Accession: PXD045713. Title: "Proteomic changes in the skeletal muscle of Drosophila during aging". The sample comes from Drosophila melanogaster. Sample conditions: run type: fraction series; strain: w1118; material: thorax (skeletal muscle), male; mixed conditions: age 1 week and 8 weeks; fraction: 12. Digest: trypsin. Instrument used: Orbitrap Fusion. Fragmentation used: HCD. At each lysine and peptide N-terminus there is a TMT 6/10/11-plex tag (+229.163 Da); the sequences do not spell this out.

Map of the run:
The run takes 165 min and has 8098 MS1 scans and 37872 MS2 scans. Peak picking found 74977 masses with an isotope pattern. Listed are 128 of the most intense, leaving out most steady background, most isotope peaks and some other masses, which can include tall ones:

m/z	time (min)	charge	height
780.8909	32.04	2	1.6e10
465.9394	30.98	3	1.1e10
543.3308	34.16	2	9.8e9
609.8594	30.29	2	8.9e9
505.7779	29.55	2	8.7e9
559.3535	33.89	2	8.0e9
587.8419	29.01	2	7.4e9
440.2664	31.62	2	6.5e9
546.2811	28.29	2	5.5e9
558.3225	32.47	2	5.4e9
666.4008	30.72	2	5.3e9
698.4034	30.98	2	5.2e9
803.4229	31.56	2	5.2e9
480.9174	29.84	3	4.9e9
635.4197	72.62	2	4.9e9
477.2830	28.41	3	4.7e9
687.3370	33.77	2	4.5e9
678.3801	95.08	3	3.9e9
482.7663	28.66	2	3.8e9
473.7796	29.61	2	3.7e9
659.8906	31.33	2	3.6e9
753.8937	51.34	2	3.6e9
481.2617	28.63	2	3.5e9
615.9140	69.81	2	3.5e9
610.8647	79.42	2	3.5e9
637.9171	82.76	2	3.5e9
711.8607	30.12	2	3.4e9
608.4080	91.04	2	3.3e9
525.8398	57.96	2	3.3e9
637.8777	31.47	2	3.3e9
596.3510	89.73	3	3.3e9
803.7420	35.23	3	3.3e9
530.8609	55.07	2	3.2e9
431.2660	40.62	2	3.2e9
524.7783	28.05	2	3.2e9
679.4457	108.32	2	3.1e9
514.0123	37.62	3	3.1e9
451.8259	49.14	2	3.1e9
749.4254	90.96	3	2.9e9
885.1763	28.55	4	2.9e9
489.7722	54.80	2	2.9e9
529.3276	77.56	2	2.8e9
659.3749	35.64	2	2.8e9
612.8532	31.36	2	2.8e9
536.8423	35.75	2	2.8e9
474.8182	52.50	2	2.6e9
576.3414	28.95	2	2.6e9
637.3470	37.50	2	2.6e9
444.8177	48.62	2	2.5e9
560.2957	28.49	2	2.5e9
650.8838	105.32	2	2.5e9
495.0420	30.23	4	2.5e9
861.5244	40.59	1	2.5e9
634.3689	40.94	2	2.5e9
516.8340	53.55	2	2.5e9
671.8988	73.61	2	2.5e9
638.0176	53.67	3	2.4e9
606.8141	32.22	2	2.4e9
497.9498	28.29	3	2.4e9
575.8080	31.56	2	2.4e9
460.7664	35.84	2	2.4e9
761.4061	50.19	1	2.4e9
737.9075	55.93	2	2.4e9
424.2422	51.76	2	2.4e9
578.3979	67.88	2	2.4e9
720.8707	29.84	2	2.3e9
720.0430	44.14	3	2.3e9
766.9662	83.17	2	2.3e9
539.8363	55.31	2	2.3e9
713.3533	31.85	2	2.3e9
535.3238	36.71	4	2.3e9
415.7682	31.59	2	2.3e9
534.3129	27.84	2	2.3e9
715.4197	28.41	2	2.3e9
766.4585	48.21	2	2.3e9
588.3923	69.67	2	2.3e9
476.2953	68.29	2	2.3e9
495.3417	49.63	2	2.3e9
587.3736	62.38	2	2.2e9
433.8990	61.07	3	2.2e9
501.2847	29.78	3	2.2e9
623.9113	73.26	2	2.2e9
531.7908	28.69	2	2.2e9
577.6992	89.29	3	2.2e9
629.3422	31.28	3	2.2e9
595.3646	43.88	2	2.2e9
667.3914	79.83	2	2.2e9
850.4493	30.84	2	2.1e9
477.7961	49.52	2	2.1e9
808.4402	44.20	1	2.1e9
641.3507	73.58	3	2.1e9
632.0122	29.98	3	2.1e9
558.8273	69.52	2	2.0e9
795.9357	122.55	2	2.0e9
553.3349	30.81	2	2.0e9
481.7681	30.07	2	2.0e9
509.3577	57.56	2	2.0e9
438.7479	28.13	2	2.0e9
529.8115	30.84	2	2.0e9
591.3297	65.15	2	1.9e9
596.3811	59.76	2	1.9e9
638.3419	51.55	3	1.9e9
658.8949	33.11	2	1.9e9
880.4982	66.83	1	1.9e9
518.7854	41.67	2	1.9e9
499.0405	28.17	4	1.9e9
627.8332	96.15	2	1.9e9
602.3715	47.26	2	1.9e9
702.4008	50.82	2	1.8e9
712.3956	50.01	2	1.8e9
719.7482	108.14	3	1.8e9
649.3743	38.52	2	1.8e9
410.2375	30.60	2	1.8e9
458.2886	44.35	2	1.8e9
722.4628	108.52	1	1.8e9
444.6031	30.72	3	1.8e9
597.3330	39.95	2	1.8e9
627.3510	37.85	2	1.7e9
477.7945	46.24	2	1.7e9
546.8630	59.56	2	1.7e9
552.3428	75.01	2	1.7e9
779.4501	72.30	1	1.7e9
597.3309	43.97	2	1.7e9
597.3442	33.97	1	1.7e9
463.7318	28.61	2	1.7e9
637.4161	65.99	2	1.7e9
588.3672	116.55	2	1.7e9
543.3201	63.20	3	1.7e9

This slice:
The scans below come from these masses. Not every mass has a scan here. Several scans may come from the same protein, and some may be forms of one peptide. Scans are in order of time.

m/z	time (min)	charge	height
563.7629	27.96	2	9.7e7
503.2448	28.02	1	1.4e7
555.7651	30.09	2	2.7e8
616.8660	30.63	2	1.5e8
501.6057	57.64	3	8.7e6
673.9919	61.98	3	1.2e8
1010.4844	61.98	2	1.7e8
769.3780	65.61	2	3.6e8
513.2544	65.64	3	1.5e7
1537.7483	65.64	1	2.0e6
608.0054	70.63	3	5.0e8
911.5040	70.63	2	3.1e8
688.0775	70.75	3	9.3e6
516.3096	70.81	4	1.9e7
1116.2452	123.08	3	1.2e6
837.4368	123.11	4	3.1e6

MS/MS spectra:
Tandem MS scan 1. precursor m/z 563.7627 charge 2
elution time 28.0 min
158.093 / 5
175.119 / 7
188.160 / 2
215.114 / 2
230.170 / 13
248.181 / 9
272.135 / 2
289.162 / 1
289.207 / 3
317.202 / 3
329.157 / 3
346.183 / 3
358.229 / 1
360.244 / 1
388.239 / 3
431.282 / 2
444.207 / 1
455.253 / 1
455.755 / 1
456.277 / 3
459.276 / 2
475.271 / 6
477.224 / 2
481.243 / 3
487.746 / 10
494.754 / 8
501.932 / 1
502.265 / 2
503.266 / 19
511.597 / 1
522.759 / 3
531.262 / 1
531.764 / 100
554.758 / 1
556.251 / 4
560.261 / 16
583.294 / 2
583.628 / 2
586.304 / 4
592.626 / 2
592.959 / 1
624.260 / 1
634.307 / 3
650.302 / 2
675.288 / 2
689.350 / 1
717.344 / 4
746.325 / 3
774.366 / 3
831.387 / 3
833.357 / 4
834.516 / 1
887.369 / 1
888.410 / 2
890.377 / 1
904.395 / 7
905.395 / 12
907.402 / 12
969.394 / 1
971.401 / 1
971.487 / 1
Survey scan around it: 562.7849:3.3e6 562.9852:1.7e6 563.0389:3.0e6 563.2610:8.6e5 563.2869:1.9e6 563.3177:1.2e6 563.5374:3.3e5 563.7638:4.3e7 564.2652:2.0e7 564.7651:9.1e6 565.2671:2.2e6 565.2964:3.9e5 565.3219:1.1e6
Ranking:
#1 SADM[Oxidation]MGGGR | probable
What each peak is:
531.764: parent-CH4SO^2
503.266: b3
560.261: y6-CH4SO
230.170: tag ion
175.119: y1
475.271: a3
158.093: y1-NH3
586.304: b4-CH4SO
717.344: b5-CH4SO
317.202: b1
774.366: b6-CH4SO
388.239: b2
746.325: y8-CH4SO
831.387: b7-CH4SO
329.157: y4-NH3
289.207: a1
346.183: y4
215.114: y2-NH3
272.135: y3-NH3
888.410: b8-CH4SO
675.288: y7-CH4SO
477.224: y5
650.302: b4
624.260: y6
360.244: a2
554.758: parent-H2O^2
289.162: y3

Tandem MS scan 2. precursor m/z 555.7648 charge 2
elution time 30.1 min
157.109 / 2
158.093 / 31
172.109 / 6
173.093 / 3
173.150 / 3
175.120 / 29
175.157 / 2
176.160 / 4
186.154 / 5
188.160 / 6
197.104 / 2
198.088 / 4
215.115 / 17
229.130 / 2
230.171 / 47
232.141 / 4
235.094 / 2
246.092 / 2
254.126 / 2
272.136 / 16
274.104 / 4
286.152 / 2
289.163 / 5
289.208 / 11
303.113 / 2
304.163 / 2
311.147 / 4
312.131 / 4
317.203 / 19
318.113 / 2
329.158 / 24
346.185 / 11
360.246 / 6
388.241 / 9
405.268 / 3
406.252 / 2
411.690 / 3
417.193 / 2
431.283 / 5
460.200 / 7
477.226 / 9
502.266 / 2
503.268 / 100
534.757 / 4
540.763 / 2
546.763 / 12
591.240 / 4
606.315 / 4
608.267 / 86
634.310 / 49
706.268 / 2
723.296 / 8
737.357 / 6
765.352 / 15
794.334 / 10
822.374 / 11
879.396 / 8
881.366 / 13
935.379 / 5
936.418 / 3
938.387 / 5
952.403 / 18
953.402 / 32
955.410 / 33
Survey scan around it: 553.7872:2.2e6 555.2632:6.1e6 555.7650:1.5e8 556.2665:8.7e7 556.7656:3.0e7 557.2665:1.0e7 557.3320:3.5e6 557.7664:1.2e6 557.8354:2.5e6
Against scan 1, the neutral mass is about 16.00 Da lighter. Shared peaks include that scan's b1, b2, b3, y1, y3, y4 and y5. Shifted by that mass: that scan's b4 to 634.310, y6 to 608.267.
Ranking:
#1 SADMMGGGR | confident
What each peak is:
503.268: b3
608.267: y6
634.310: b4
230.171: tag ion
158.093: y1-NH3
175.120: y1
329.158: y4-NH3
317.203: b1
215.115: y2-NH3
272.136: y3-NH3
765.352: b5
546.763: parent-H2O^2
346.185: y4
822.374: b6
289.208: a1
794.334: y8
388.241: b2
477.226: y5
879.396: b7
723.296: y7
460.200: y5-NH3
737.357: a5
360.246: a2
289.163: y3
591.240: y6-NH3
606.315: a4
232.141: y2
936.418: b8
706.268: y7-NH3
318.113: ADM internal
157.109: y1-H2O
303.113: MGGG internal
246.092: MGG internal

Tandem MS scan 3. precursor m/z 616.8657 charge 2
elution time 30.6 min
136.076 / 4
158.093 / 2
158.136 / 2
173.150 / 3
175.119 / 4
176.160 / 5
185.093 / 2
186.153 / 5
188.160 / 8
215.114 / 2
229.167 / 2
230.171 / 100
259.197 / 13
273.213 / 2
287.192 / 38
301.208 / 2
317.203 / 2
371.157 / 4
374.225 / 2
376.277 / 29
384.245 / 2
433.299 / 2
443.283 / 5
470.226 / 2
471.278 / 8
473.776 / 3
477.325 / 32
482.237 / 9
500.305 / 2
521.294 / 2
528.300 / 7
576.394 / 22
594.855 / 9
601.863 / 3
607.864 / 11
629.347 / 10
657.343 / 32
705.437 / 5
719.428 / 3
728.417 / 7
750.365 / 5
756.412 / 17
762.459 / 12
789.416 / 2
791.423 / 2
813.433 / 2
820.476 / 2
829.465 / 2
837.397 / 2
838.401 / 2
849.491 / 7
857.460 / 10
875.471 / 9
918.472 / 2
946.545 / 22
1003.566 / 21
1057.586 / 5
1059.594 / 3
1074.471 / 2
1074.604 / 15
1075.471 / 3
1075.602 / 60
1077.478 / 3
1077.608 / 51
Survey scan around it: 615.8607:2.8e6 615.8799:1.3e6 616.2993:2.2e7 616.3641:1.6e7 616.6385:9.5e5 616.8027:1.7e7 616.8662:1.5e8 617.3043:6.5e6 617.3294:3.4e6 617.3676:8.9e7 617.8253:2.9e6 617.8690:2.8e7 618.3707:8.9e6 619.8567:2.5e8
Ranking:
#1 GPSGEVTK | confident
What each peak is:
230.171: tag ion
287.192: b1
477.325: y2
657.343: b5
376.277: y1
576.394: y3
946.545: y7
756.412: b6
259.197: a1
762.459: y5
607.864: parent-H2O^2
629.347: a5
857.460: b7
471.278: b3
728.417: a6
528.300: b4
849.491: y6
443.283: a3
705.437: y4
371.157: PSGE internal
473.776: y7^2
384.245: b2
829.465: a7
470.226: PSGEV internal
500.305: a4
185.093: PS internal

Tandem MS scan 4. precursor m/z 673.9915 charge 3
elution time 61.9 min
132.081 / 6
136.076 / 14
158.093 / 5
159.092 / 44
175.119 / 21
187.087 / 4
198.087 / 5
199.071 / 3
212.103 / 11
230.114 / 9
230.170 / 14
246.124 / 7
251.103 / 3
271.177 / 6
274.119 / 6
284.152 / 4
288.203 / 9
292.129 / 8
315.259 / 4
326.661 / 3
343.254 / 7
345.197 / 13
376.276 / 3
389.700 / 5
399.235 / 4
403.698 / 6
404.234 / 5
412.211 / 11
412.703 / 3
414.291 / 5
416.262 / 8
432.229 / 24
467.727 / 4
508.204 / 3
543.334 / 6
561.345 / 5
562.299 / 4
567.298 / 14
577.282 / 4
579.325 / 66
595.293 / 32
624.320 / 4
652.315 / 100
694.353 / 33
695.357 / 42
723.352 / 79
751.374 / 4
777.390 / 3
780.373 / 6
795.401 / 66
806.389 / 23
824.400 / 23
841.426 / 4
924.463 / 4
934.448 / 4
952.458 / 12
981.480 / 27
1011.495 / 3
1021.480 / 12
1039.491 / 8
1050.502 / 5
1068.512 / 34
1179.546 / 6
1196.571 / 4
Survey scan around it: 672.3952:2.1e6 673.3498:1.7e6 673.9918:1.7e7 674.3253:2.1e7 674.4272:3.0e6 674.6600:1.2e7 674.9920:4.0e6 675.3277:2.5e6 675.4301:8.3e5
Ranking:
#1 DSYGATQSWTDYQLR | confident
What each peak is:
652.315: b4
723.352: b5
579.325: y4
795.401: y6
159.092: immonium W
695.357: a5
1068.512: y8
694.353: y5
595.293: b3
981.480: y7
432.229: b2
806.389: b6-H2O
824.400: b6
175.119: y1
230.170: tag ion
136.076: immonium Y
567.298: a3
345.197: b1
1021.480: b8-H2O
952.458: b7
212.103: TQ-H2O internal
230.114: TQ internal
288.203: y2
292.129: YQ internal
1039.491: b8
416.262: y3
246.124: SW-CO internal
271.177: y2-NH3
1179.546: y9-NH3
274.119: SW internal
404.234: a2
158.093: y1-NH3
1050.502: y8-H2O
624.320: a4
934.448: b7-H2O
399.235: y3-NH3
924.463: a7
1196.571: y9
562.299: y4-NH3
577.282: b3-H2O
508.204: TDYQ internal
251.103: SY internal
1011.495: a8
777.390: y6-H2O

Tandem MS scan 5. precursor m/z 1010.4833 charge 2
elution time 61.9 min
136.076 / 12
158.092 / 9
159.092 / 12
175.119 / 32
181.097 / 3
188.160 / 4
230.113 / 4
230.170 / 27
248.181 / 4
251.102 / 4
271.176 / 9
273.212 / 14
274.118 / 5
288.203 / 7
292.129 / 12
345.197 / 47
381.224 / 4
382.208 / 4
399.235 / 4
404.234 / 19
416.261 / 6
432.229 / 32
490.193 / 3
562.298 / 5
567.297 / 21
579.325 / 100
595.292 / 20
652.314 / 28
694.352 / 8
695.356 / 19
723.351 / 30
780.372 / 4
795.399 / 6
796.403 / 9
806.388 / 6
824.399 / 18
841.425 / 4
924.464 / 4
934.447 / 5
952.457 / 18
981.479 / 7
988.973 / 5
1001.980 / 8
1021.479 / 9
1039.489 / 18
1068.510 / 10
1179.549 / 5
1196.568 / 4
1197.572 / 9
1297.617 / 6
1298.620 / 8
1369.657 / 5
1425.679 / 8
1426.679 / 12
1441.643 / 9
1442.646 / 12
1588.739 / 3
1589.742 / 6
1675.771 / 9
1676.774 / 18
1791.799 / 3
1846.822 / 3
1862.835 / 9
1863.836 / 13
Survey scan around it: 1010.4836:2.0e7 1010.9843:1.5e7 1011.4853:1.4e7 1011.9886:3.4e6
Same neutral mass as scan 4, at another charge and at about the same time. Recurring here: scan 4's y2, y3, y4, y5, y6, y7, y8 and y9.
Ranking:
#1 DSYGATQSWTDYQLR | confident
What each peak is:
579.325: y4
345.197: b1
175.119: y1
432.229: b2
723.351: b5
652.314: b4
230.170: tag ion
567.297: a3
595.292: b3
404.234: a2
695.356: a5
824.399: b6
952.457: b7
1039.489: b8
159.092: immonium W
136.076: immonium Y
1426.679: y12+i
1442.646: b11+i
292.129: YQ internal
1068.510: y8
1441.643: b11
271.176: y2-NH3
796.403: a6
1021.479: b8-H2O
1675.771: y14
158.092: y1-NH3
1298.620: y10+i
1001.980: parent-NH3^2
694.352: y5
1425.679: y12
288.203: y2
981.479: y7
416.261: y3
795.399: y6
1297.617: y10
806.388: b6-H2O
934.447: b7-H2O
1179.549: y9-NH3
562.298: y4-NH3
274.118: SW internal
1196.568: y9
230.113: TQ internal
251.102: SY internal
924.464: a7
399.235: y3-NH3
490.193: SWTD internal
1588.739: y13

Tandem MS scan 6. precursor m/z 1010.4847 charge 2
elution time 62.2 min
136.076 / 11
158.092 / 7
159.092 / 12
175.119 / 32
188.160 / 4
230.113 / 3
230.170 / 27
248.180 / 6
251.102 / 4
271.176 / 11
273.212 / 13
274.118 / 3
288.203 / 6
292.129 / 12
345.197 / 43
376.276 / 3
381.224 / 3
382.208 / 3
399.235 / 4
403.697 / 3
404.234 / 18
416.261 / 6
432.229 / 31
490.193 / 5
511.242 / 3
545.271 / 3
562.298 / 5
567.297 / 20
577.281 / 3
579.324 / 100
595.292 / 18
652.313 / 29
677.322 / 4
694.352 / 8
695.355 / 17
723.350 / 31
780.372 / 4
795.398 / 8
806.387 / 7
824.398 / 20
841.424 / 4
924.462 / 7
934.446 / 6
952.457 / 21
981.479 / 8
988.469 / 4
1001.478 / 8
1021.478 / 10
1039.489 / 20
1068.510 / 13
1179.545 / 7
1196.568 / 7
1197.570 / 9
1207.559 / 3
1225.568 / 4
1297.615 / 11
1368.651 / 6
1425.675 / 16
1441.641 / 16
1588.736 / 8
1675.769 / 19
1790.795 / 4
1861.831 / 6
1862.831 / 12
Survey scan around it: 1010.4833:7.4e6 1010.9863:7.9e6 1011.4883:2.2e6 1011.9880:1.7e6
The same neutral mass as scan 4, at another charge and at about the same time. Shared peaks include scan 4's y2, y3, y4, y5, y6, y7, y8 and y9.
Ranking:
#1 DSYGATQSWTDYQLR | confident
What each peak is:
579.324: y4
345.197: b1
175.119: y1
432.229: b2
723.350: b5
652.313: b4
230.170: tag ion
952.457: b7
567.297: a3
1039.489: b8
824.398: b6
1675.769: y14
404.234: a2
595.292: b3
695.355: a5
1425.675: y12
1441.641: b11
1068.510: y8
159.092: immonium W
292.129: YQ internal
136.076: immonium Y
271.176: y2-NH3
1297.615: y10
1021.478: b8-H2O
1197.570: a9
694.352: y5
1001.478: parent-H2O^2
981.479: y7
1588.736: y13
795.398: y6
1196.568: y9
924.462: a7
158.092: y1-NH3
806.387: b6-H2O
1179.545: y9-NH3
1368.651: y11
934.446: b7-H2O
288.203: y2
416.261: y3
562.298: y4-NH3
490.193: SWTD internal
1225.568: b9
251.102: SY internal
677.322: y5-NH3
399.235: y3-NH3
230.113: TQ internal
274.118: SW internal
1207.559: b9-H2O
577.281: b3-H2O

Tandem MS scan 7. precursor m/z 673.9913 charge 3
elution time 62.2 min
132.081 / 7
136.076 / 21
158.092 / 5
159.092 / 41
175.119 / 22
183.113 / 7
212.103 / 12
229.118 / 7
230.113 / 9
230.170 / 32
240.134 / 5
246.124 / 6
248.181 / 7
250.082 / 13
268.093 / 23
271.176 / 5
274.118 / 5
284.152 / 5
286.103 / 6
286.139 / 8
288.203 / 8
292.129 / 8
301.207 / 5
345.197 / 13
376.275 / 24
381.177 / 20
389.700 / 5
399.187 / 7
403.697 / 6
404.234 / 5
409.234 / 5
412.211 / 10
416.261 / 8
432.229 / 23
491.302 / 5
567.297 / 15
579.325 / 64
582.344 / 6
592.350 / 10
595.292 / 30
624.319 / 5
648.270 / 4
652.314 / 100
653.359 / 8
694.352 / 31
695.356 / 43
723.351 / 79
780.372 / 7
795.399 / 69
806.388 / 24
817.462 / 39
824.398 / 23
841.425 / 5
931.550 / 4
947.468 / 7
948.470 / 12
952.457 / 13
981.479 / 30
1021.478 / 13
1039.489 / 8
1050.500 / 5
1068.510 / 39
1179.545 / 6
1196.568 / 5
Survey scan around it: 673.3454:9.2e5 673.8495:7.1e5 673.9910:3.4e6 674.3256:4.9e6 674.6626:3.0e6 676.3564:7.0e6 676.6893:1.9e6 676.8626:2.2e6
The same neutral mass as scan 5, at another charge and at about the same time. The peaks in common include scan 5's y2, y3, y4, y5, y6, y7, y8 and y9.
Ranking:
#1 DSYGATQSWTDYQLR | confident
What each peak is:
652.314: b4
723.351: b5
795.399: y6
579.325: y4
695.356: a5
159.092: immonium W
1068.510: y8
230.170: tag ion
694.352: y5
595.292: b3
981.479: y7
806.388: b6-H2O
432.229: b2
824.398: b6
175.119: y1
136.076: immonium Y
567.297: a3
952.457: b7
345.197: b1
1021.478: b8-H2O
212.103: TQ-H2O internal
230.113: TQ internal
288.203: y2
292.129: YQ internal
1039.489: b8
416.261: y3
1179.545: y9-NH3
246.124: SW-CO internal
404.234: a2
274.118: SW internal
271.176: y2-NH3
158.092: y1-NH3
1050.500: y8-H2O
624.319: a4
1196.568: y9

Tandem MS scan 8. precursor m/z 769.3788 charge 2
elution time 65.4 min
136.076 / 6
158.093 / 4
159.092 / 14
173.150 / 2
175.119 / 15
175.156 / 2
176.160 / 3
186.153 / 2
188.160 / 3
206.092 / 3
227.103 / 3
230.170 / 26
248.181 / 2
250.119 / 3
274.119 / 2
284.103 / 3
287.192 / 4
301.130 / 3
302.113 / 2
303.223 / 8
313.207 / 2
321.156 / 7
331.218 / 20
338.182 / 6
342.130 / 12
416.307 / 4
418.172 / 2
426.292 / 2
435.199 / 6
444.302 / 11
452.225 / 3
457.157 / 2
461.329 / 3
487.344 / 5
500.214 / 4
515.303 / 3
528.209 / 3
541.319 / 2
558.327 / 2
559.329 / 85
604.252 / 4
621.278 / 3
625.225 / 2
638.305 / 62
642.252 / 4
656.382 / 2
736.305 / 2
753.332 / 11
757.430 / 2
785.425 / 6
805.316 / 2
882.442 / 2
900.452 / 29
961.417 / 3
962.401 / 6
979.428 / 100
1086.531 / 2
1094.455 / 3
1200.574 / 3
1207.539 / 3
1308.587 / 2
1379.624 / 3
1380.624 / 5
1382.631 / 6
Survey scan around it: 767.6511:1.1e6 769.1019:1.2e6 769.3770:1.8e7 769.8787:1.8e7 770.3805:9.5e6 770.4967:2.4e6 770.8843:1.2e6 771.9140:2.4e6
Ranking:
#1 TLDPEDWNYR | confident
What each peak is:
979.428: y7
559.329: b3
638.305: y4
900.452: b6
230.170: tag ion
331.218: b1
175.119: y1
159.092: immonium W
342.130: DPE internal
753.332: y5
444.302: b2
303.223: a1
321.156: y2-NH3
435.199: y3-NH3
785.425: b5
338.182: y2
962.401: y7-NH3
136.076: immonium Y
416.307: a2
158.093: y1-NH3
642.252: PEDWN internal
621.278: y4-NH3
452.225: y3
301.130: WN internal
528.209: PEDW internal
961.417: y7-H2O
1094.455: y8
1200.574: b8
227.103: PE internal
1207.539: y9
757.430: a5
302.113: DW internal
805.316: PEDWNY internal
1086.531: b7
736.305: y5-NH3
541.319: b3-H2O
457.157: DPED internal
274.119: DW-CO internal
656.382: b4
882.442: b6-H2O
426.292: b2-H2O

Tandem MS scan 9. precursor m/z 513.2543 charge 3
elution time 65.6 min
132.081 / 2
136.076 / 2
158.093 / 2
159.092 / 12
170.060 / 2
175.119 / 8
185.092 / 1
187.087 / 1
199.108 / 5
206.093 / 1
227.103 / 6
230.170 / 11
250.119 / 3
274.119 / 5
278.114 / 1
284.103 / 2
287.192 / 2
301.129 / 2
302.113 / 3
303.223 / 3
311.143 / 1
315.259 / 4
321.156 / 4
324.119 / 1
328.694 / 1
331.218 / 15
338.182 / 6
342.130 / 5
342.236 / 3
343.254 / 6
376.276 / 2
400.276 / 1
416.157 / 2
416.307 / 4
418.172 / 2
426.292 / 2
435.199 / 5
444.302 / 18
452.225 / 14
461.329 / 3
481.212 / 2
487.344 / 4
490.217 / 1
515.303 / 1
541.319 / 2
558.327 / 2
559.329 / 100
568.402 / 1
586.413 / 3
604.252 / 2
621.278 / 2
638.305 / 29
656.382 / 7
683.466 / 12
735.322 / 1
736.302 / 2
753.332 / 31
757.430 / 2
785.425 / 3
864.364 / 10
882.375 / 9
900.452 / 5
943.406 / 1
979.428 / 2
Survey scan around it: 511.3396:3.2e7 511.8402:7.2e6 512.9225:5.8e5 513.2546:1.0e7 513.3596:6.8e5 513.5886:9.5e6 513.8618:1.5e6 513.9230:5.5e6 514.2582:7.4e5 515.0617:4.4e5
The same neutral mass as scan 8, at another charge and at about the same time. The peaks in common include that scan's b5, b6, y1, y2, y3, y4, y5 and y7.
Ranking:
#1 TLDPEDWNYR | confident
What each peak is:
559.329: b3
753.332: y5
638.305: y4
444.302: b2
331.218: b1
452.225: y3
159.092: immonium W
230.170: tag ion
864.364: y6-H2O
882.375: y6
175.119: y1
656.382: b4
338.182: y2
227.103: PE internal
199.108: PE-CO internal
900.452: b6
342.130: DPE internal
435.199: y3-NH3
274.119: DW-CO internal
321.156: y2-NH3
416.307: a2
302.113: DW internal
303.223: a1
250.119: NY-CO internal
785.425: b5
979.428: y7
158.093: y1-NH3
481.212: y7-H2O^2
621.278: y4-NH3
301.129: WN internal
541.319: b3-H2O
136.076: immonium Y
416.157: DWN internal
757.430: a5
426.292: b2-H2O
736.302: y5-NH3
735.322: y5-H2O
311.143: y4-NH3^2
324.119: DPE-H2O internal
278.114: NY internal
490.217: y7^2

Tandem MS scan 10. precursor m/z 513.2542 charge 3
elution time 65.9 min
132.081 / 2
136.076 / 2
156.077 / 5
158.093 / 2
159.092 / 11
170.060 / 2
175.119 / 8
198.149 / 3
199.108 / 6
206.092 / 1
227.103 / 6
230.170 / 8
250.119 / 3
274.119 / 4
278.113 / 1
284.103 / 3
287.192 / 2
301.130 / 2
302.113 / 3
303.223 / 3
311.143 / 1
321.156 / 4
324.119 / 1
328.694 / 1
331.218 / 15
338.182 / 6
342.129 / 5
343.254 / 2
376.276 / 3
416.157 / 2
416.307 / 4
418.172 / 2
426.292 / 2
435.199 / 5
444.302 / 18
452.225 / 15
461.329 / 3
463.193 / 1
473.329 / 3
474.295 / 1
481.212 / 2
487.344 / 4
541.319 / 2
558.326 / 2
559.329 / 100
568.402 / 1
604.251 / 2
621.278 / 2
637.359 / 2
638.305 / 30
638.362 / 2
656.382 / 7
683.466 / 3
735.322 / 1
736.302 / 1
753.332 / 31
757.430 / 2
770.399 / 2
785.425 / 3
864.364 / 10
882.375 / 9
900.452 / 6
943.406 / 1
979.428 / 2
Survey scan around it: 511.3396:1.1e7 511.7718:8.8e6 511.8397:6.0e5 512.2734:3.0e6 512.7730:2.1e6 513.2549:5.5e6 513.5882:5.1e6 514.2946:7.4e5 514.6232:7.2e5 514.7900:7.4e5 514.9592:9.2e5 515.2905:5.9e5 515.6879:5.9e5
The same precursor as scan 9 and at about the same time. The peaks in common include that scan's b6, y1, y2, y3, y4, y5, y6 and y7.
Ranking:
#1 TLDPEDWNYR | confident
What each peak is:
559.329: b3
753.332: y5
638.305: y4
444.302: b2
452.225: y3
331.218: b1
159.092: immonium W
864.364: y6-H2O
882.375: y6
230.170: tag ion
175.119: y1
656.382: b4
338.182: y2
227.103: PE internal
199.108: PE-CO internal
900.452: b6
342.129: DPE internal
435.199: y3-NH3
274.119: DW-CO internal
321.156: y2-NH3
416.307: a2
303.223: a1
302.113: DW internal
785.425: b5
250.119: NY-CO internal
136.076: immonium Y
979.428: y7
158.093: y1-NH3
481.212: y7-H2O^2
621.278: y4-NH3
301.130: WN internal
757.430: a5
541.319: b3-H2O
416.157: DWN internal
426.292: b2-H2O
736.302: y5-NH3
735.322: y5-H2O
311.143: y4-NH3^2
278.113: NY internal
324.119: DPE-H2O internal

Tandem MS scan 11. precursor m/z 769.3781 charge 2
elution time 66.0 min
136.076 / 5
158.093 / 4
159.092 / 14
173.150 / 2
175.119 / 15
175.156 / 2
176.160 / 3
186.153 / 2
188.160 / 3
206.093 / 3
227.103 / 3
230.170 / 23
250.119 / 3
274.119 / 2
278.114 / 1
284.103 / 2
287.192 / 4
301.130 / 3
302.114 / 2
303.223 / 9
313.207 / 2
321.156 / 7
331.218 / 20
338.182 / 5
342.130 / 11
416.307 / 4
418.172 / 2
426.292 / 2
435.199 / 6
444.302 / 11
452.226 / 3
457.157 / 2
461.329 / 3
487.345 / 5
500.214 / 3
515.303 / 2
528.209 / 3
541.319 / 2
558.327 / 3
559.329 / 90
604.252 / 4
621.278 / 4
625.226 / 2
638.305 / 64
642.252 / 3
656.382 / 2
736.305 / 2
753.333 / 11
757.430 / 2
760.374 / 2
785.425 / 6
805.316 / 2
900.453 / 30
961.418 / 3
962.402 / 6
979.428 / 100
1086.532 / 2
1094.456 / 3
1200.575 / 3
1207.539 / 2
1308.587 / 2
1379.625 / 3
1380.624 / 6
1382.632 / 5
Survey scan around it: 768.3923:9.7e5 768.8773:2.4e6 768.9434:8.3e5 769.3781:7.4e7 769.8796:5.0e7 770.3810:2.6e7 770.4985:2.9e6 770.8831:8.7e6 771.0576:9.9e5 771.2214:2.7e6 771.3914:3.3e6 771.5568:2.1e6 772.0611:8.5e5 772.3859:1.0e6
The same neutral mass as scan 9, in a different charge state and at about the same time. Recurring here: that scan's b5, b6, y1, y2, y3, y4, y5 and y7.
Ranking:
#1 TLDPEDWNYR | confident
What each peak is:
979.428: y7
559.329: b3
638.305: y4
900.453: b6
230.170: tag ion
331.218: b1
175.119: y1
159.092: immonium W
753.333: y5
342.130: DPE internal
444.302: b2
303.223: a1
321.156: y2-NH3
435.199: y3-NH3
962.402: y7-NH3
785.425: b5
338.182: y2
136.076: immonium Y
416.307: a2
158.093: y1-NH3
621.278: y4-NH3
642.252: PEDWN internal
301.130: WN internal
1200.575: b8
452.226: y3
1094.456: y8
961.418: y7-H2O
250.119: NY-CO internal
528.209: PEDW internal
227.103: PE internal
757.430: a5
1207.539: y9
302.114: DW internal
1086.532: b7
805.316: PEDWNY internal
541.319: b3-H2O
736.305: y5-NH3
274.119: DW-CO internal
457.157: DPED internal
656.382: b4
760.374: parent-H2O^2
426.292: b2-H2O
278.114: NY internal

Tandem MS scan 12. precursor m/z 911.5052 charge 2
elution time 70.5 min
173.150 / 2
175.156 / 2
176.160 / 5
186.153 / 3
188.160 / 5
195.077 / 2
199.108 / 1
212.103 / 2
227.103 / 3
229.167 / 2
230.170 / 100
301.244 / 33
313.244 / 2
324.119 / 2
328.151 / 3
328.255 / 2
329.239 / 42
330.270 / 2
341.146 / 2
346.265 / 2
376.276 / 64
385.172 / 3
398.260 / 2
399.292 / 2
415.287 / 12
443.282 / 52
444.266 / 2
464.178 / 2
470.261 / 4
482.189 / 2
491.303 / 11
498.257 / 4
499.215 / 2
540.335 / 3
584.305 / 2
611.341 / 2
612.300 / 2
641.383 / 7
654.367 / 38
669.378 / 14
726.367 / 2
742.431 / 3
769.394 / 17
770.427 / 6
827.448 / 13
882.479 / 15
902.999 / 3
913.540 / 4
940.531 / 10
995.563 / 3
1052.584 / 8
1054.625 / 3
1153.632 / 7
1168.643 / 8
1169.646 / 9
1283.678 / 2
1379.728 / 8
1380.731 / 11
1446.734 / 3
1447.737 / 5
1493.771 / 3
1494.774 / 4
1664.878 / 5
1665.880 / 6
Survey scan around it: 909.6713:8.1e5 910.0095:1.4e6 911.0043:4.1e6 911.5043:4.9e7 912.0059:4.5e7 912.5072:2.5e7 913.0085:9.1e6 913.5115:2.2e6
Ranking:
#1 VNPETGIIDYDK | confident
What each peak is:
230.170: tag ion
376.276: y1
443.282: b2
329.239: b1
654.367: y3
301.244: a1
769.394: y4
882.479: y5
669.378: b4
827.448: b6
415.287: a2
1380.731: y10+i
491.303: y2
940.531: b7
1169.646: b9+i
1168.643: b9
1379.728: y10
1052.584: y7
1153.632: y8
641.383: a4
770.427: b5
1447.737: b11+i
1494.774: y11+i
498.257: PETGI internal
385.172: PETG internal
902.999: parent-NH3^2
742.431: a5
227.103: PE internal
995.563: y6
540.335: b3
1493.771: y11
1446.734: b11
328.151: PET internal
341.146: NPE internal
212.103: NP internal
611.341: PETGII internal
199.108: PE-CO internal

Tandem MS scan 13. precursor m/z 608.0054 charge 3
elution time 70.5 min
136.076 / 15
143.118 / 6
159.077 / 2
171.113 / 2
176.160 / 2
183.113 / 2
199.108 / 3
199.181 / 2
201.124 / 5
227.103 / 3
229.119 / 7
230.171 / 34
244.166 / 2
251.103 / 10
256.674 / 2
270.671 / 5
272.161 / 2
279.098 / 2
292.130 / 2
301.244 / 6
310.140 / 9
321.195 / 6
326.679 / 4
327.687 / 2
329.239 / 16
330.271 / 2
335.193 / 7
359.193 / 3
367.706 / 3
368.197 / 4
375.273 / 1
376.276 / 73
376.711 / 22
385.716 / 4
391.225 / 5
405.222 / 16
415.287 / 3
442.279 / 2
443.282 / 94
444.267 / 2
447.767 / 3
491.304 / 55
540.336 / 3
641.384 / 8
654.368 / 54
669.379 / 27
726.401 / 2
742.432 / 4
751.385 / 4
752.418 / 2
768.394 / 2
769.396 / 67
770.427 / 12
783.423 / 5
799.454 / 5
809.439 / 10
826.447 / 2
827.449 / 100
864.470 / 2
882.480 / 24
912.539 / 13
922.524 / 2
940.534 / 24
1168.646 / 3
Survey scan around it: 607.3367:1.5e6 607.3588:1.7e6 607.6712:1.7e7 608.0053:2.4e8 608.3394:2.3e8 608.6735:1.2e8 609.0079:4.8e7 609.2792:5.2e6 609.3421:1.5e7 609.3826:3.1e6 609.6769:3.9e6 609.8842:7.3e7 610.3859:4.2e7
The same neutral mass as scan 12, in a different charge state and at about the same time. Recurring here: scan 12's b6, b7, b9, y1, y2, y3, y4 and y5.
Ranking:
#1 VNPETGIIDYDK | confident
What each peak is:
827.449: b6
443.282: b2
376.276: y1
769.396: y4
491.304: y2
654.368: y3
230.171: tag ion
669.379: b4
882.480: y5
940.534: b7
329.239: b1
136.076: immonium Y
912.539: a7
770.427: b5
251.103: DY-CO internal
809.439: b6-H2O
641.384: a4
229.119: ID internal
143.118: GI-CO internal
301.244: a1
799.454: a6
201.124: ID-CO internal
751.385: y4-H2O
742.432: a5
415.287: a2
227.103: PE internal
199.108: PE-CO internal
1168.646: b9
540.336: b3
279.098: DY internal
864.470: y5-H2O
272.161: TGI internal
159.077: TG internal
752.418: b5-H2O
171.113: GI internal
327.687: y3^2
922.524: b7-H2O

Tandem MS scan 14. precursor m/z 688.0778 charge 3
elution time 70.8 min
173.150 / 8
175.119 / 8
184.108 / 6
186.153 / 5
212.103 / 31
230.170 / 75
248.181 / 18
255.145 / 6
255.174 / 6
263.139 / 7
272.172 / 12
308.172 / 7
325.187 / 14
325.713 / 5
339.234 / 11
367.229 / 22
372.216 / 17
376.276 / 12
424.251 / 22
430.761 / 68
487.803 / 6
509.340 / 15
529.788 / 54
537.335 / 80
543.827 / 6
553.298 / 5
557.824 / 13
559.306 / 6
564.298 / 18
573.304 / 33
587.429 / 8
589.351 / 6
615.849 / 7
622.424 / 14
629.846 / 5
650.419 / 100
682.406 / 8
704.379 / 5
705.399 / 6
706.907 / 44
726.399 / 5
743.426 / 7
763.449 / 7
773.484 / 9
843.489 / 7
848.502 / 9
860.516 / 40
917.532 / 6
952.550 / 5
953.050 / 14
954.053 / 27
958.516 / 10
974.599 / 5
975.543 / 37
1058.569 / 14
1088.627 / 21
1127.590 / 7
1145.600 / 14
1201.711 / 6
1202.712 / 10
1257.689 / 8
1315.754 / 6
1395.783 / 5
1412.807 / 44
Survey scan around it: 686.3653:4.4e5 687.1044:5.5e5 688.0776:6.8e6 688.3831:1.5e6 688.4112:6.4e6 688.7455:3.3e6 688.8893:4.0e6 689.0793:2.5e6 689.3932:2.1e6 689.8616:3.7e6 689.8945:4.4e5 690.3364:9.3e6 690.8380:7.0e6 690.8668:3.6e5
Ranking:
#1 HGLIPNLLDSGSKPR | confident
What each peak is:
650.419: b4
537.335: b3
230.170: tag ion
430.761: y6^2
706.907: y11^2
1412.807: y11
860.516: y6
975.543: y7
212.103: PN internal
424.251: b2
367.229: b1
1088.627: y8
509.340: a3
622.424: a4
325.187: IPN internal
272.172: y2
339.234: a1
1202.712: b9
958.516: y7-NH3
848.502: y14^2
773.484: y5
682.406: parent-NH3^3
175.119: y1
763.449: y12^2
255.145: y2-NH3
1201.711: y9
589.351: SGSK internal
487.803: b7^2
1315.754: y10
184.108: PN-CO internal
1395.783: y11-NH3
553.298: PNLLD internal
974.599: b7
325.713: b4^2

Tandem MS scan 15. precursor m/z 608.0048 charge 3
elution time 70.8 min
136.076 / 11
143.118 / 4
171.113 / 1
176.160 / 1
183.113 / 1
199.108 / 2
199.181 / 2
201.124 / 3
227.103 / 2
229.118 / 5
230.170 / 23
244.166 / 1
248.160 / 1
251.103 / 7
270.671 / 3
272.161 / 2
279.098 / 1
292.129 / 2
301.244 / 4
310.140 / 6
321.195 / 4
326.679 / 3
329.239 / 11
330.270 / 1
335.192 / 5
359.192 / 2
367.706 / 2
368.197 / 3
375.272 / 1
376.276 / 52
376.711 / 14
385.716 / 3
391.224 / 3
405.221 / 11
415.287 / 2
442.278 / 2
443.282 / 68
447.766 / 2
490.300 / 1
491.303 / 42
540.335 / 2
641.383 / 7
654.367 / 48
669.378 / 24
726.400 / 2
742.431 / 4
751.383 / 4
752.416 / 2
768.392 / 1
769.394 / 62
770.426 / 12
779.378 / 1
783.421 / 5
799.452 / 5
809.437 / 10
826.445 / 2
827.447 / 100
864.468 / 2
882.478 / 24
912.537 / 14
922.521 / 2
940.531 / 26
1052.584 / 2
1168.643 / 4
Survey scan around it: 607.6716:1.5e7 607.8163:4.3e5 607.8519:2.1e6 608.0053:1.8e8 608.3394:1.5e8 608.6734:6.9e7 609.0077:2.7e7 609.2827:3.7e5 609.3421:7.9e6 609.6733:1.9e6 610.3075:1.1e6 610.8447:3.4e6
The same precursor as scan 13 and at about the same time. Recurring here: that scan's b6, b7, b9, y1, y2, y3, y4 and y5.
Ranking:
#1 VNPETGIIDYDK | confident
What each peak is:
827.447: b6
443.282: b2
769.394: y4
376.276: y1
654.367: y3
491.303: y2
940.531: b7
882.478: y5
669.378: b4
230.170: tag ion
912.537: a7
770.426: b5
136.076: immonium Y
329.239: b1
809.437: b6-H2O
251.103: DY-CO internal
641.383: a4
799.452: a6
229.118: ID internal
143.118: GI-CO internal
301.244: a1
1168.643: b9
751.383: y4-H2O
742.431: a5
201.124: ID-CO internal
415.287: a2
540.335: b3
227.103: PE internal
199.108: PE-CO internal
864.468: y5-H2O
922.521: b7-H2O
752.416: b5-H2O
1052.584: y7
272.161: TGI internal
279.098: DY internal
171.113: GI internal

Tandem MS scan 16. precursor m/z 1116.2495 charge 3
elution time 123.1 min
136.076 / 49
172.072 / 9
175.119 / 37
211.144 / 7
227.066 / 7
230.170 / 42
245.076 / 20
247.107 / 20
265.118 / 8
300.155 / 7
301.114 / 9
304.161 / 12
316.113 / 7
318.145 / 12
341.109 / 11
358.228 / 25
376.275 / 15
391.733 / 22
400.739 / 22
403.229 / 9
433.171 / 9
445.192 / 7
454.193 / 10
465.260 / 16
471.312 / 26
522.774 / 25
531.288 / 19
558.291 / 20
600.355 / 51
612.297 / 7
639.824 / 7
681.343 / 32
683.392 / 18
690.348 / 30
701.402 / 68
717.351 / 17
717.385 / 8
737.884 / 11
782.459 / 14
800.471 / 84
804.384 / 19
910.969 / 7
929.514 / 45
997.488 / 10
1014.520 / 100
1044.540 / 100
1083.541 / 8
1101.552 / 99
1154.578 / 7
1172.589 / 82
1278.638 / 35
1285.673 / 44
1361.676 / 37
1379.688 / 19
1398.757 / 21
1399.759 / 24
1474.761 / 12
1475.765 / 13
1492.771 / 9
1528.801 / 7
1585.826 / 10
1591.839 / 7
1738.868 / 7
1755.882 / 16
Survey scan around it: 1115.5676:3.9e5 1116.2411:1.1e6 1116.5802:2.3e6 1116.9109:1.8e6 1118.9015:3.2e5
Ranking:
#1 QIETVEDAYTLVGNGELLASPLSGEQVER | confident
What each peak is:
1014.520: y9
1044.540: b7
1101.552: y10
800.471: b5
1172.589: y11
701.402: b4
600.355: b3
136.076: immonium Y
929.514: b6
1285.673: y12
230.170: tag ion
1361.676: b10-H2O
175.119: y1
1278.638: b9
471.312: b2
358.228: b1
1399.759: y13+i
1398.757: y13
245.076: ED internal
247.107: YT-H2O internal
531.288: y4
804.384: y7
1379.688: b10
683.392: b4-H2O
717.351: y6
1755.882: y17
782.459: b5-H2O
1475.765: b11-H2O+i
304.161: y2
1474.761: b11-H2O
997.488: y9-NH3
172.072: GN internal
1492.771: b11
301.114: NGE internal
403.229: y3
1083.541: y10-H2O
265.118: YT internal
211.144: PL internal
445.192: TVED internal
612.297: PLSGEQ internal
227.066: ED-H2O internal
1738.868: y17-NH3
1591.839: b12
300.155: GEL internal
1154.578: y11-H2O
316.113: EDA internal

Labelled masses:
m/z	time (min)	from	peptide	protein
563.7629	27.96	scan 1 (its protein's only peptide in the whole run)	SADM[Oxidation]MGGGR	Afg3l2 (rests on one peptide)
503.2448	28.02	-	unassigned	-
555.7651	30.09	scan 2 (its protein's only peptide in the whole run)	SADMMGGGR	Afg3l2 (rests on one peptide)
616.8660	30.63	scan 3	GPSGEVTK	Glycogen debranching enzyme (C7LAB1)
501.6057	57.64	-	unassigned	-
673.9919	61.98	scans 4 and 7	DSYGATQSWTDYQLR	Glycogen debranching enzyme (C7LAB1)
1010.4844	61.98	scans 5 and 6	DSYGATQSWTDYQLR	Glycogen debranching enzyme (C7LAB1)
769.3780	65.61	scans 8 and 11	TLDPEDWNYR	Glycogen debranching enzyme (C7LAB1)
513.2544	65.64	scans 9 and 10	TLDPEDWNYR	Glycogen debranching enzyme (C7LAB1)
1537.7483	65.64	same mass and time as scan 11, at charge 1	TLDPEDWNYR	Glycogen debranching enzyme (C7LAB1)
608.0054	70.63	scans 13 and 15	VNPETGIIDYDK	Shmt
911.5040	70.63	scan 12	VNPETGIIDYDK	Shmt
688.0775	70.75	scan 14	HGLIPNLLDSGSKPR	Glycogen debranching enzyme (C7LAB1)
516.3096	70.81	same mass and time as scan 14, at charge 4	HGLIPNLLDSGSKPR	Glycogen debranching enzyme (C7LAB1)
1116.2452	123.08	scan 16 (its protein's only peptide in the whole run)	QIETVEDAYTLVGNGELLASPLSGEQVER	RNaseZ (rests on one peptide)
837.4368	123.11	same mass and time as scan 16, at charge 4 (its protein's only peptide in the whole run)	QIETVEDAYTLVGNGELLASPLSGEQVER	RNaseZ (rests on one peptide)

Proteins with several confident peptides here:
- Scans 3, 4, 5, 6, 7, 8, 9, 10, 11 and 14: 4 peptides of Glycogen debranching enzyme (CG9485-RB, C7LAB1). These scans cover residues 1240-1254, 1422-1429, 1466-1480 and 1518-1527 of its 1640 residues.